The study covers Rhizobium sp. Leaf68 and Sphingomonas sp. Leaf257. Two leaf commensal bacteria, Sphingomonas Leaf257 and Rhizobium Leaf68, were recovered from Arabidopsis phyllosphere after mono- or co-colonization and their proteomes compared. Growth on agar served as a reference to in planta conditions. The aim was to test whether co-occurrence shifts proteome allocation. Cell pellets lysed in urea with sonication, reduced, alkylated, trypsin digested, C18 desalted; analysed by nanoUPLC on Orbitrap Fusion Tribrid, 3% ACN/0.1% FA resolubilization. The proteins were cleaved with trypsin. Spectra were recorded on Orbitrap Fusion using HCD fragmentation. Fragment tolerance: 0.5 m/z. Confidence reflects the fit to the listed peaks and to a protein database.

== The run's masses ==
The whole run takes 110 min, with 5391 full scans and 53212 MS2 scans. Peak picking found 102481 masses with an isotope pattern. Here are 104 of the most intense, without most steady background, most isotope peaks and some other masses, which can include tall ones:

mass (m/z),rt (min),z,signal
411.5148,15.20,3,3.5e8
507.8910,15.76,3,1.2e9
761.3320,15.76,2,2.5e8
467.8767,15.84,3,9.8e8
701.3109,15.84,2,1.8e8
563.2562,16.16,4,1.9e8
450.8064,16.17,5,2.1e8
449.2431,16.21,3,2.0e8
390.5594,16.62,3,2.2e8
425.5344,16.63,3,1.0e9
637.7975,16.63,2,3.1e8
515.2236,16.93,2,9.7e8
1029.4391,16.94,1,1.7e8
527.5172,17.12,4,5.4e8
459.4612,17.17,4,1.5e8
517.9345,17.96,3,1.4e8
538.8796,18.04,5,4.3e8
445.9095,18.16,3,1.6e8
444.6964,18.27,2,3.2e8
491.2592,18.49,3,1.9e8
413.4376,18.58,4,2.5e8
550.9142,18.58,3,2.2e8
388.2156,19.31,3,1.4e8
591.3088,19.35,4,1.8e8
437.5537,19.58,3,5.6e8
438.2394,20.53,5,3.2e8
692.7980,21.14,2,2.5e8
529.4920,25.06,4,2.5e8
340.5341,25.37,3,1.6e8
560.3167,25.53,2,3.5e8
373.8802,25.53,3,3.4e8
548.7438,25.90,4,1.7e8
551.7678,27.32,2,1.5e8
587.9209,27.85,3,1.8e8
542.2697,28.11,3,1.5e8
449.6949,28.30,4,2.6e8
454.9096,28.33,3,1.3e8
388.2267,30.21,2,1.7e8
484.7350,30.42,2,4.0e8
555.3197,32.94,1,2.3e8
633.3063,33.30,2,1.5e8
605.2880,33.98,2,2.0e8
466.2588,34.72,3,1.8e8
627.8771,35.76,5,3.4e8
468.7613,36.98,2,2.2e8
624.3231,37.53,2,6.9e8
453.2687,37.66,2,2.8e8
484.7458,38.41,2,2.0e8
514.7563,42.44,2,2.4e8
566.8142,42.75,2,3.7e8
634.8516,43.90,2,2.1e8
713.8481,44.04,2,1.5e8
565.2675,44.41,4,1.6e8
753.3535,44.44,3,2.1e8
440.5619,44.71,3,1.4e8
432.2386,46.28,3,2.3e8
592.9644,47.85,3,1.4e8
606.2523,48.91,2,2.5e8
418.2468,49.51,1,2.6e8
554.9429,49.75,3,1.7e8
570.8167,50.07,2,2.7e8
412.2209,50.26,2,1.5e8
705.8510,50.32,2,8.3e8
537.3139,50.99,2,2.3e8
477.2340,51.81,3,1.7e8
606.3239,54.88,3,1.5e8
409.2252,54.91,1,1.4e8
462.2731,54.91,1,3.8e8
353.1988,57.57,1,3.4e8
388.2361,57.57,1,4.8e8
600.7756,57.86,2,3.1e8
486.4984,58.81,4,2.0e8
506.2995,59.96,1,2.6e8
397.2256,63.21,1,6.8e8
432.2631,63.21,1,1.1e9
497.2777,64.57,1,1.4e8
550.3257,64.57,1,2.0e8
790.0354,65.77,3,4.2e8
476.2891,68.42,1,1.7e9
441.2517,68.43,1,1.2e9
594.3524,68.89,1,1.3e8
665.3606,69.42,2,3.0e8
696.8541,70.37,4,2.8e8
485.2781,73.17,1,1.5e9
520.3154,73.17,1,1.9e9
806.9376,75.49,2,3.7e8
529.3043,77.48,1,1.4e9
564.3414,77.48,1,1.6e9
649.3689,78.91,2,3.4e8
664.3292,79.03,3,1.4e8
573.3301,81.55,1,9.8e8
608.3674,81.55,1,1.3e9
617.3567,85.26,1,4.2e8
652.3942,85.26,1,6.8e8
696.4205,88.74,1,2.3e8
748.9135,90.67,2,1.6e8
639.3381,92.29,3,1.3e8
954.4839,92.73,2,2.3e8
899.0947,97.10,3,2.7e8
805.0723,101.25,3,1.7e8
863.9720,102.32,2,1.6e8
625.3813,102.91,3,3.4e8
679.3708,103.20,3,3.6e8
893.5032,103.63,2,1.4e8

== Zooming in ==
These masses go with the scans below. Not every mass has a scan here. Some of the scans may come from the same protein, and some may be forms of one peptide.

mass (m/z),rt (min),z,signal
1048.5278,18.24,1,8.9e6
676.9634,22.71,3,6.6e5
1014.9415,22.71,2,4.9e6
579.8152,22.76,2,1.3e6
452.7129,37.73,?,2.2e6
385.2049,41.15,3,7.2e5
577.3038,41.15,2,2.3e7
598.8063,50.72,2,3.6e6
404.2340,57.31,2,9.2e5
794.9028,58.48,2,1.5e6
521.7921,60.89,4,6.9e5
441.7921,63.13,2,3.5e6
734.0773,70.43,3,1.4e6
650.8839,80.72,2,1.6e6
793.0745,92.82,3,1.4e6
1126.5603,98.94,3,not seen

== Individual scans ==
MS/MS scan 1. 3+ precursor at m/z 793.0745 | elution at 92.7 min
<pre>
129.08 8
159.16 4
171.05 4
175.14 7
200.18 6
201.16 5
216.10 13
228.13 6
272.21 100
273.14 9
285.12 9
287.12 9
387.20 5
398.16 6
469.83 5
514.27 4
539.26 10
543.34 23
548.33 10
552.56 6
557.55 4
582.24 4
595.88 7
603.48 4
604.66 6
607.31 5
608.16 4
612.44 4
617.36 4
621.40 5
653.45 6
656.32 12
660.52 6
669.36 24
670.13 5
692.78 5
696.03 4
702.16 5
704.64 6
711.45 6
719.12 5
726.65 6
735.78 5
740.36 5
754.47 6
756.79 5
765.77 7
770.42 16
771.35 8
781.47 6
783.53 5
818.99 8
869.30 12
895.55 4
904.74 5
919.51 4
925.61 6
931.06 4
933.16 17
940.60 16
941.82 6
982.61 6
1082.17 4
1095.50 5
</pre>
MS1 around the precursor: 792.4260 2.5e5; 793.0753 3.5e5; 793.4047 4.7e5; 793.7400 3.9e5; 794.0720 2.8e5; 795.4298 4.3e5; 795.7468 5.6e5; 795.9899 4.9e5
Peak assignments: none made
ID: unassigned

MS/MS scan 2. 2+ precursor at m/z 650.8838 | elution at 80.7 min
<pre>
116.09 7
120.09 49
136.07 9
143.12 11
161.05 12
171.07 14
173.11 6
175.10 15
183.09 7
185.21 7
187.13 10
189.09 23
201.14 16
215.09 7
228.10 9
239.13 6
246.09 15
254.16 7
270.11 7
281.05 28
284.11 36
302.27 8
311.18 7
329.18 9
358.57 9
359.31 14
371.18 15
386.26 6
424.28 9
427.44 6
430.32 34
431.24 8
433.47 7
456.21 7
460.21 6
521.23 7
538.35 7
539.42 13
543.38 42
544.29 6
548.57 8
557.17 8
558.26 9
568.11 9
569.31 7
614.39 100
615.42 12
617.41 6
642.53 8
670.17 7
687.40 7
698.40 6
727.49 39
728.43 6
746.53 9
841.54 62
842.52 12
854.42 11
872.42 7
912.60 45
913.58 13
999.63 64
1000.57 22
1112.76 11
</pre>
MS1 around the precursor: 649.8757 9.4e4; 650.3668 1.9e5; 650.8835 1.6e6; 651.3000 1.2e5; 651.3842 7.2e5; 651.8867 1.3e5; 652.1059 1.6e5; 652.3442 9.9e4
Peak assignments: 175.10 y1 +R, 246.09 y2 +A, 359.31 y3 +L, 430.32 y4 +A, 543.38 y5 +I, 614.39 y6 +A, 727.49 y7 +L, 841.54 y8 +N, 912.60 y9 +A, 999.63 y10 +S, 1112.76 y11 +L, 189.09 b2 +ST, 302.27 b3 +L, 460.21 b5 +SA, 687.40 b7 +NL, 228.10 y2-H2O, 171.07 b2-H2O, 284.11 b3-H2O, 371.18 b4-H2O, 854.42 b9-NH3, 161.05 a2, 431.24 y4 13C, 544.29 y5 13C, 615.42 y6 13C, 728.43 y7 13C, 842.52 y8 13C, 913.58 y9 13C, 1000.57 y10 13C
ID: STLSANLAIALAR, 99%
Source protein: Iron-sulfur cluster carrier protein (N4G62_08615, A0ABU5LQS4, Sphingomonas sanguinis)

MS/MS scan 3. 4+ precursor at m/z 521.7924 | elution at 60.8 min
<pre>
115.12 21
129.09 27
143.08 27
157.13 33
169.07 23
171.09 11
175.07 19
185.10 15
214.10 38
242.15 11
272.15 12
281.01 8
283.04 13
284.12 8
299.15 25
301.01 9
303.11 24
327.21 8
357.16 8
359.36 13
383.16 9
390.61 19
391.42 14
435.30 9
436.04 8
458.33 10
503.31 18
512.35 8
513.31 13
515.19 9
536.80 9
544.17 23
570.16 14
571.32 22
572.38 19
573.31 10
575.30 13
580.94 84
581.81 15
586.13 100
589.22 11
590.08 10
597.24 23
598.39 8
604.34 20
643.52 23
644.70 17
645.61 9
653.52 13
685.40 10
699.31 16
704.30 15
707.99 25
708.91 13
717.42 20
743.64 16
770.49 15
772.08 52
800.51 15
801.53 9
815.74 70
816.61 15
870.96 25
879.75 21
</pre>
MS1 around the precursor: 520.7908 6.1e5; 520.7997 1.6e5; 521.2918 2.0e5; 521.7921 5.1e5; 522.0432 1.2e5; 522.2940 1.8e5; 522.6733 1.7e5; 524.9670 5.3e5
Peak assignments: 175.07 y1 +R, 503.31 y4 +AEK, 604.34 y5 +T, 717.42 y6 +L, 359.36 y6++, 586.13 y10++, 643.52 y11++ +D, 707.99 y12++ +E, 743.64 y13++ +A, 772.08 y14++ +G, 815.74 y15++ +S, 879.75 y16++ +Q, 143.08 b2 +AA, 214.10 b3 +A, 327.21 b4 +I, 157.13 y1-H2O, 115.12 a2, 571.32 a7
ID: AAAIQSGAEDVRVVLTAEKR, 99%
Source protein: Iron-sulfur cluster carrier protein (N4G62_08615, A0ABU5LQS4, Sphingomonas sanguinis)

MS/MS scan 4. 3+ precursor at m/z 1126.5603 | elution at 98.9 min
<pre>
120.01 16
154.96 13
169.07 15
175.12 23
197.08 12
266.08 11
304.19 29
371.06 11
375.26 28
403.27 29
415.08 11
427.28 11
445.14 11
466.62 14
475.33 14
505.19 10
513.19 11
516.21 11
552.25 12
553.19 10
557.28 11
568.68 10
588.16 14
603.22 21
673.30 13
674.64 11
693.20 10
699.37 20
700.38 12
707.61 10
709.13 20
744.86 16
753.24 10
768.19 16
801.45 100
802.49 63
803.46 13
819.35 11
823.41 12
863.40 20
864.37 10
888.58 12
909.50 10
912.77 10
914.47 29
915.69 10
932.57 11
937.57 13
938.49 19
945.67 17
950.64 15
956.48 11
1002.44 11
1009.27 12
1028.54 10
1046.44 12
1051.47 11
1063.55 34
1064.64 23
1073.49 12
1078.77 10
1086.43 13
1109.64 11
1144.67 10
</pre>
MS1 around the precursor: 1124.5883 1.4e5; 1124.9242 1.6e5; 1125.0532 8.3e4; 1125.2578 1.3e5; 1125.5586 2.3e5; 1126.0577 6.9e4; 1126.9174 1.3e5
Peak assignments: none made
ID: no confident match

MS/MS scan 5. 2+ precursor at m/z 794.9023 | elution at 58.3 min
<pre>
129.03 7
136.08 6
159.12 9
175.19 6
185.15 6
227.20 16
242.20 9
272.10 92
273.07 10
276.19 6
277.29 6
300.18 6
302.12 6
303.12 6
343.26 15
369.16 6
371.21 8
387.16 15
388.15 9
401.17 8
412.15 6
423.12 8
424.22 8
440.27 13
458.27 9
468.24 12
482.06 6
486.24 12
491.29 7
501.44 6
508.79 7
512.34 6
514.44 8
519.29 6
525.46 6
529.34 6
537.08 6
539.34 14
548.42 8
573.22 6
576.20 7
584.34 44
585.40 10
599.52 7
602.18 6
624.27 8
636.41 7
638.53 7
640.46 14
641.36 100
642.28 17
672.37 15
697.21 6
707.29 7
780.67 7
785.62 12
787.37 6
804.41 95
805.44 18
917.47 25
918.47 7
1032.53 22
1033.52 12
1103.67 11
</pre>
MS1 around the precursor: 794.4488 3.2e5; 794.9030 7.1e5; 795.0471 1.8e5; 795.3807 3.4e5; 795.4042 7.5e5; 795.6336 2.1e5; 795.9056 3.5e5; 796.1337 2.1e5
Peak assignments: 175.19 y1 +R, 584.34 y5, 641.36 y6 +G, 804.41 y7 +Y, 917.47 y8 +I, 1032.53 y9 +D, 1103.67 y10 +A, 159.12 b2 +TG, 371.21 b4 +LV, 486.24 b5 +D, 672.37 b7 +AD, 624.27 y6-NH3, 787.37 y7-NH3, 468.24 b5-H2O, 539.34 b6-H2O, 343.26 a4, 458.27 a5, 529.34 a6, 272.10 y2 or b3, 136.08 immonium Y, 585.40 y5 13C, 642.28 y6 13C, 805.44 y7 13C, 918.47 y8 13C, 1033.52 y9 13C
ID: TGLVDADIYGPSQPR, 98%
Source protein: Iron-sulfur cluster carrier protein (N4G62_08615, A0ABU5LQS4, Sphingomonas sanguinis)

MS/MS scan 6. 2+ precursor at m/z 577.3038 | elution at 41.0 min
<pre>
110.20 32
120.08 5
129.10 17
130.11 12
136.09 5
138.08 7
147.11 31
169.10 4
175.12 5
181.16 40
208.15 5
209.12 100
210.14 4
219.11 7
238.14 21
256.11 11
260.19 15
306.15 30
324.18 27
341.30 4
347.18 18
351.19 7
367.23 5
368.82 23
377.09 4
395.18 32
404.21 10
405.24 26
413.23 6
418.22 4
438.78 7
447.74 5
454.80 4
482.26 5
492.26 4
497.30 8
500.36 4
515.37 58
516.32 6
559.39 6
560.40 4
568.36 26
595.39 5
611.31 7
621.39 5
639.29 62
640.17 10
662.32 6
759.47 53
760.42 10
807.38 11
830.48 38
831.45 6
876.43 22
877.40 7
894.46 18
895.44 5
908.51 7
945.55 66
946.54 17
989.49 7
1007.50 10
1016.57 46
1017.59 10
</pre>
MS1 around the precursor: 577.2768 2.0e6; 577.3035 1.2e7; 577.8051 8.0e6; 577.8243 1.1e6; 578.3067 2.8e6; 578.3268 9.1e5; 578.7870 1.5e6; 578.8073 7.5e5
Peak assignments: 147.11 y1 +K, 260.19 y2 +I, 347.18 y3 +S, 418.22 y4 +A, 515.37 y5 +P, 662.32 y6 +F, 759.47 y7 +P, 830.48 y8 +A, 945.55 y9 +D, 1016.57 y10 +A, 209.12 b2 +HA, 324.18 b3 +D, 395.18 b4 +A, 492.26 b5 +P, 639.29 b6 +F, 368.82 b7++ +P, 807.38 b8 +A, 404.21 b8++, 894.46 b9 +S, 1007.50 b10 +I, 129.10 y1-H2O, 497.30 y5-H2O, 306.15 b3-H2O, 377.09 b4-H2O, 621.39 b6-H2O, 876.43 b9-H2O, 989.49 b10-H2O, 181.16 a2, 367.23 a4, 611.31 a6, 568.36 precursor-H2O++, 120.08 immonium F, 516.32 y5 13C, 640.17 b6 13C, 760.42 y7 13C, 831.45 y8 13C, 877.40 b9-H2O 13C, 895.44 b9 13C, 946.54 y9 13C, 1017.59 y10 13C
ID: HADAPFPASIK, 99%
Source protein: 50S ribosomal protein L3 (rplC, A0ABU5LVA5, Sphingomonas sanguinis)

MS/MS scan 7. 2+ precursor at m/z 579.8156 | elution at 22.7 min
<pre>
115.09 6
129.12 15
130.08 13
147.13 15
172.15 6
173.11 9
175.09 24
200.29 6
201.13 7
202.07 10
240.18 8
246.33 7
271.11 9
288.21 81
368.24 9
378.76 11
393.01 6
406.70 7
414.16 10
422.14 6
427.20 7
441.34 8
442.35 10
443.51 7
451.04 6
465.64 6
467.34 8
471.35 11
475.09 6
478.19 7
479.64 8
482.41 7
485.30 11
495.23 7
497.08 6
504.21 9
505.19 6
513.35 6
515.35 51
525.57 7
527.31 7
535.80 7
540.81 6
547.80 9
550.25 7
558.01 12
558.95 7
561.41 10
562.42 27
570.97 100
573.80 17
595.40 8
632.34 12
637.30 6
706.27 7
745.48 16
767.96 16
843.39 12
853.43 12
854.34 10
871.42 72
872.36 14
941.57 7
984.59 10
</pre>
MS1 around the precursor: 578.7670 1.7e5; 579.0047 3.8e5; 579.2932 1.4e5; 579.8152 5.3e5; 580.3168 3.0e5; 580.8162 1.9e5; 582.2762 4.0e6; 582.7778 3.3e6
Peak assignments: 175.09 y1 +R, 288.21 y2 +L, 515.35 y4 +AR, 378.76 y6++ +IQ, 130.08 b1 +(+42.01)-S, 984.59 b9, 853.43 b8-H2O, 843.39 a8, 271.11 y2-NH3 or b3-NH3, 871.42 b8 or y7, 570.97 precursor-H2O++
ID: (+42.01)-SSADIQARLR, 50%; EADTRNALIR, 15%
More than one sequence is compatible with the scan.
Source protein: Cation-transporting P-type ATPase N-terminal domain-containing protein (NS319_14615, A0A147HTS7, Sphingomonas sanguinis), if the peptide is right

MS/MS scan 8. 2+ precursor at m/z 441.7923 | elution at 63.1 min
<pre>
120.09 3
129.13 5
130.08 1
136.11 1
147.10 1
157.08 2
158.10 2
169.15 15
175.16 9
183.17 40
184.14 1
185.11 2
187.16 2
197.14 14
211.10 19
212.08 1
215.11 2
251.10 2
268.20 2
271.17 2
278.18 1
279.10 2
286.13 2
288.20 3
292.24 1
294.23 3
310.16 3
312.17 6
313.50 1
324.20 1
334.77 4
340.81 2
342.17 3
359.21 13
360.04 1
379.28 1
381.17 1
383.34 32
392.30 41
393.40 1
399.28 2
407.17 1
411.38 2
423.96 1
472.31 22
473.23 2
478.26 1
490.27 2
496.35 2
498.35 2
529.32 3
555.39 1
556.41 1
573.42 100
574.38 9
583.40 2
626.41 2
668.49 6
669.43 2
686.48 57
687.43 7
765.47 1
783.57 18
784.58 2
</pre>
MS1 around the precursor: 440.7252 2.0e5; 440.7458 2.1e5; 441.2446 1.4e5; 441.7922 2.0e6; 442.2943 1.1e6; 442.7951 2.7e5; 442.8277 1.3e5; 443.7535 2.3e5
Peak assignments: 175.16 y1 +R, 288.20 y2 +I, 359.21 y3 +A, 472.31 y4 +I, 573.42 y5 +T, 686.48 y6 +L, 783.57 y7 +P, 392.30 y7++, 197.14 b2 +VP, 310.16 b3 +L, 411.38 b4 +T, 271.17 y2-NH3, 342.17 y3-NH3, 668.49 y6-H2O, 334.77 y6-H2O++, 169.15 a2, 383.34 y7-H2O++ or a4, 360.04 y3 13C, 473.23 y4 13C, 574.38 y5 13C, 687.43 y6 13C, 784.58 y7 13C
ID: VPLTIAIR, 99%
Source protein: Iron-sulfur cluster carrier protein (N4G62_08615, A0ABU5LQS4, Sphingomonas sanguinis)

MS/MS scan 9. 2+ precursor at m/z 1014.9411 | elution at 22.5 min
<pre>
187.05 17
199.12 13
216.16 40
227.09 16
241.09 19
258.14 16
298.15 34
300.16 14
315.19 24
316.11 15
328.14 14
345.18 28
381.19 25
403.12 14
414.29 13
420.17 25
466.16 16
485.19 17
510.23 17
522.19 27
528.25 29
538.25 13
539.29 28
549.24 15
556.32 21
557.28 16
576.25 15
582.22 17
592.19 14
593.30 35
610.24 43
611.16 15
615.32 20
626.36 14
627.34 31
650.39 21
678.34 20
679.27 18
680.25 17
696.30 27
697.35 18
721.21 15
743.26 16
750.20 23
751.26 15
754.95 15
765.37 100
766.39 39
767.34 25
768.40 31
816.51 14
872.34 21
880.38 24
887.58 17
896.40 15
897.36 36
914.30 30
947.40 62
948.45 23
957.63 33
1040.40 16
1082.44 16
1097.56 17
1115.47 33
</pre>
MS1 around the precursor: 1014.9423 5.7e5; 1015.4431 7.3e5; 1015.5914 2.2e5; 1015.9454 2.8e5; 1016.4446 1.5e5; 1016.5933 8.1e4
Peak assignments: 420.17 y4, 549.24 y5 +E, 650.39 y6 +T, 721.21 y7 +A, 947.40 y9 +PE, 1115.47 y11 +PA, 328.14 b4, 556.32 b6 +NN, 627.34 b7 +A, 914.30 b10 +SAE, 1082.44 b12 +PA, 187.05 y2-H2O, 403.12 y4-NH3, 538.25 b6-H2O, 539.29 b6-NH3, 610.24 b7-NH3, 696.30 b8-H2O, 768.40 b9-NH3, 896.40 b10-H2O, 897.36 b10-NH3, 300.16 a4, 414.29 a5, 528.25 a6, 611.16 b7-NH3 13C, 948.45 y9 13C
ID: AAANNNASAEPAPEATESQEG, 90%
Source protein: 50S ribosomal protein L3 (rplC, A0ABU5LVA5, Sphingomonas sanguinis)

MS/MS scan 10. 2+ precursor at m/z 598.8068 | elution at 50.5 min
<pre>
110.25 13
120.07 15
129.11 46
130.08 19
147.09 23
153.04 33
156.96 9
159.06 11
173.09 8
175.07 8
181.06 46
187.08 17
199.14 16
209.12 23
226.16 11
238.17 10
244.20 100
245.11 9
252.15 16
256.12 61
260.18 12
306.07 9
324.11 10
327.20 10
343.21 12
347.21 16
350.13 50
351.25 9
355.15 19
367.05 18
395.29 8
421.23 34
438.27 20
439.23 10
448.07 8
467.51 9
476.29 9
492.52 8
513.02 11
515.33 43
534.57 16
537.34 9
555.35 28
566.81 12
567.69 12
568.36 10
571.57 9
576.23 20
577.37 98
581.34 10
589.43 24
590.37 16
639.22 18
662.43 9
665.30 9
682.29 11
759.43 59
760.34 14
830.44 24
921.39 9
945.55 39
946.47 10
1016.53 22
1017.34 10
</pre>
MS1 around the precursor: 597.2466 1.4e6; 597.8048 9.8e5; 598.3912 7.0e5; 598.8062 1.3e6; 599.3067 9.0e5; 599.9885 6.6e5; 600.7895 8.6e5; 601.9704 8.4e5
Against scan 6, the neutral mass is about 43.01 Da heavier. Recurring here: scan 6's y2, y3, y5, y6, y7, y8, y9 and y10. Moved by the same mass: scan 6's b2 to 252.15, b3 to 367.05, b4 to 438.27, b6 to 682.29.
Peak assignments: 147.09 y1 +K, 260.18 y2 +I, 347.21 y3 +S, 515.33 y5 +PA, 662.43 y6 +F, 759.43 y7 +P, 830.44 y8 +A, 945.55 y9 +D, 1016.53 y10 +A, 181.06 b1 +(+43.01)-H, 252.15 b2 +A, 367.05 b3 +D, 438.27 b4 +A, 682.29 b6 +PF, 129.11 y1-H2O, 153.04 a1, 120.07 immonium F, 760.34 y7 13C, 946.47 y9 13C, 1017.34 y10 13C
ID: (+43.01)-HADAPFPASIK, 90%
Source protein: 50S ribosomal protein L3 (rplC, A0ABU5LVA5, Sphingomonas sanguinis)

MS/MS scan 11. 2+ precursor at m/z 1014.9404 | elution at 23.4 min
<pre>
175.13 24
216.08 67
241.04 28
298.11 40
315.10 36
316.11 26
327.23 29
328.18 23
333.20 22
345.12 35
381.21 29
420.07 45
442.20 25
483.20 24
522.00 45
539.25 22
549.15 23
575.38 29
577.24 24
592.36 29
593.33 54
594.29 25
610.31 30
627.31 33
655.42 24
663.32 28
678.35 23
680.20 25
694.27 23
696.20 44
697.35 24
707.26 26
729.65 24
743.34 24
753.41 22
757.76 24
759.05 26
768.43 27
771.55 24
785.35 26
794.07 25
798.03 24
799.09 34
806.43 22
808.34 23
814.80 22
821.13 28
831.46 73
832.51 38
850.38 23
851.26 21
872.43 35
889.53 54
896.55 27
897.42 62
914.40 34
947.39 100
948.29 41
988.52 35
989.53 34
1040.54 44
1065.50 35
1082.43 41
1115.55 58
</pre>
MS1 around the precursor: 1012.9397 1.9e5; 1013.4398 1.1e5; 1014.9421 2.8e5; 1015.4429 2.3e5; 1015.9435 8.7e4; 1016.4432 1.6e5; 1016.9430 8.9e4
The same precursor as scan 9. Shared peaks include that scan's b4, b7, b10, b12, y4, y5, y9 and y11.
Peak assignments: 333.20 y3 +QEG, 420.07 y4 +S, 549.15 y5 +E, 850.38 y8 +EAT, 947.39 y9 +P, 1115.55 y11 +PA, 328.18 b4, 442.20 b5 +N, 627.31 b7 +NA, 785.35 b9 +SA, 914.40 b10 +E, 1082.43 b12 +PA, 539.25 b6-NH3, 610.31 b7-NH3, 768.43 b9-NH3, 1065.50 b12-NH3, 948.29 y9 13C
ID: AAANNNASAEPAPEATESQEG, 99%
Source protein: 50S ribosomal protein L3 (rplC, A0ABU5LVA5, Sphingomonas sanguinis)

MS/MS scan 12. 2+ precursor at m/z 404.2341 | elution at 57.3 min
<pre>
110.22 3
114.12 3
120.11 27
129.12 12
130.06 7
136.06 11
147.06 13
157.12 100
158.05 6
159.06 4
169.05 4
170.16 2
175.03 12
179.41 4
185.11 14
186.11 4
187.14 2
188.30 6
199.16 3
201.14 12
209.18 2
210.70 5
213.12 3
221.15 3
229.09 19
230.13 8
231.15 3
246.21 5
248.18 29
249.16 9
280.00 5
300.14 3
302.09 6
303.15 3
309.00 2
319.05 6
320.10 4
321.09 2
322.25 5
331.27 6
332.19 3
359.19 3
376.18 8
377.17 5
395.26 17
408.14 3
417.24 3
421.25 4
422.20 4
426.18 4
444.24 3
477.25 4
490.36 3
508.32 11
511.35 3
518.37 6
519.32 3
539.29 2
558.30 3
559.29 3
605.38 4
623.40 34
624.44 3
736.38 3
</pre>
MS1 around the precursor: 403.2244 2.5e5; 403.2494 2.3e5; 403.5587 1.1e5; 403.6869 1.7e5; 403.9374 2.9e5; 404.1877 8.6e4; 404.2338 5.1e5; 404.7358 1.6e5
Peak assignments: 147.06 y1 +K, 248.18 y2 +T, 508.32 y4 +LF, 623.40 y5 +D, 736.38 y6 +I, 185.11 b2 +AI, 300.14 b3 +D, 129.12 y1-H2O, 490.36 y4-H2O, 605.38 y5-H2O, 157.12 a2, 120.11 immonium F, 624.44 y5 13C
ID: AIDLFTK, 95%
Source protein: Iron-sulfur cluster carrier protein (N4G62_08615, A0ABU5LQS4, Sphingomonas sanguinis)

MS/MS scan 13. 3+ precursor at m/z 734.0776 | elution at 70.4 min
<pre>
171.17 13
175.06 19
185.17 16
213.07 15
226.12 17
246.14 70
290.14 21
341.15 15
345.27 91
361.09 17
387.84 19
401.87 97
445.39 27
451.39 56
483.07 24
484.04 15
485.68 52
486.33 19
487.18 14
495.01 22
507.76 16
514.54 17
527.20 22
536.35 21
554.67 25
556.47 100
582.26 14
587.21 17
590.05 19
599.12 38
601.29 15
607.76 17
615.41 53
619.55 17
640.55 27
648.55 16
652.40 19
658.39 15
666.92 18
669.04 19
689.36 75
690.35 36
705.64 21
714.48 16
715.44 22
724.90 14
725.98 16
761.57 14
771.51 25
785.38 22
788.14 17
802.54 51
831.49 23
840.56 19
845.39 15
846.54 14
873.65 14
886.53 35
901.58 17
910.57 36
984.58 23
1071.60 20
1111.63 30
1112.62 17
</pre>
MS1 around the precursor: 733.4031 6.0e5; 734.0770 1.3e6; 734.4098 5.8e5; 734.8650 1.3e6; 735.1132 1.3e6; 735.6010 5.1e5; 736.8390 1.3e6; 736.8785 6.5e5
Peak assignments: 175.06 y1 +R, 246.14 y2 +A, 361.09 y3 +D, 658.39 y6 +ALI, 771.51 y7 +L, 886.53 y8 +D, 507.76 y9++ +Q, 1111.63 y10 +P, 556.47 y10++, 689.36 b7, 345.27 b7++, 802.54 b8 +I, 401.87 b8++, 901.58 b9 +V, 451.39 b9++, 495.01 b10++ +S, 715.44 b14++, 1071.60 b11-H2O, 536.35 b11-H2O++, 690.35 b7 13C, 1112.62 y10 13C
ID: HRPAGAVIVSTPQDLALIDAR, 99%
Source protein: Iron-sulfur cluster carrier protein (N4G62_08615, A0ABU5LQS4, Sphingomonas sanguinis)

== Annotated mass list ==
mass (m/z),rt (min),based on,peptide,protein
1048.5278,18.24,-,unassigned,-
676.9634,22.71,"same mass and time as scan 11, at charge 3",AAANNNASAEPAPEATESQEG,rplC
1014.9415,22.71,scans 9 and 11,AAANNNASAEPAPEATESQEG,rplC
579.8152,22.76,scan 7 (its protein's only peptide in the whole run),(+42.01)-SSADIQARLR (uncertain),"Cation-transporting P-type ATPase N-terminal domain-containing protein (A0A147HTS7), if the peptide is right (rests on one peptide)"
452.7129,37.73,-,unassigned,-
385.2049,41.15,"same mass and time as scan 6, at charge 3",HADAPFPASIK,rplC
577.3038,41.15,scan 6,HADAPFPASIK,rplC
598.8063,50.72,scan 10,(+43.01)-HADAPFPASIK,rplC
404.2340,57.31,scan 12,AIDLFTK,Iron-sulfur cluster carrier protein (A0ABU5LQS4)
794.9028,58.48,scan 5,TGLVDADIYGPSQPR,Iron-sulfur cluster carrier protein (A0ABU5LQS4)
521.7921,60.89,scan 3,AAAIQSGAEDVRVVLTAEKR,Iron-sulfur cluster carrier protein (A0ABU5LQS4)
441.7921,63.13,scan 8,VPLTIAIR,Iron-sulfur cluster carrier protein (A0ABU5LQS4)
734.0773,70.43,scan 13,HRPAGAVIVSTPQDLALIDAR,Iron-sulfur cluster carrier protein (A0ABU5LQS4)
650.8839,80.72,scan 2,STLSANLAIALAR,Iron-sulfur cluster carrier protein (A0ABU5LQS4)
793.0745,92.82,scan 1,unassigned,-
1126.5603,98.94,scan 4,unassigned,-

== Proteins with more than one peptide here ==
- Scans 2, 3, 5, 8, 12 and 13: 6 peptides of Iron-sulfur cluster carrier protein (N4G62_08615, A0ABU5LQS4, Sphingomonas sanguinis). These scans cover residues 51-70, 87-99, 104-118, 202-222, 224-230 and 277-284 of its 319 residues.
- Scans 6, 9, 10 and 11: 2 peptides of 50S ribosomal protein L3 (rplC, A0ABU5LVA5, Sphingomonas sanguinis). These scans cover residues 213-244 of its 244 residues.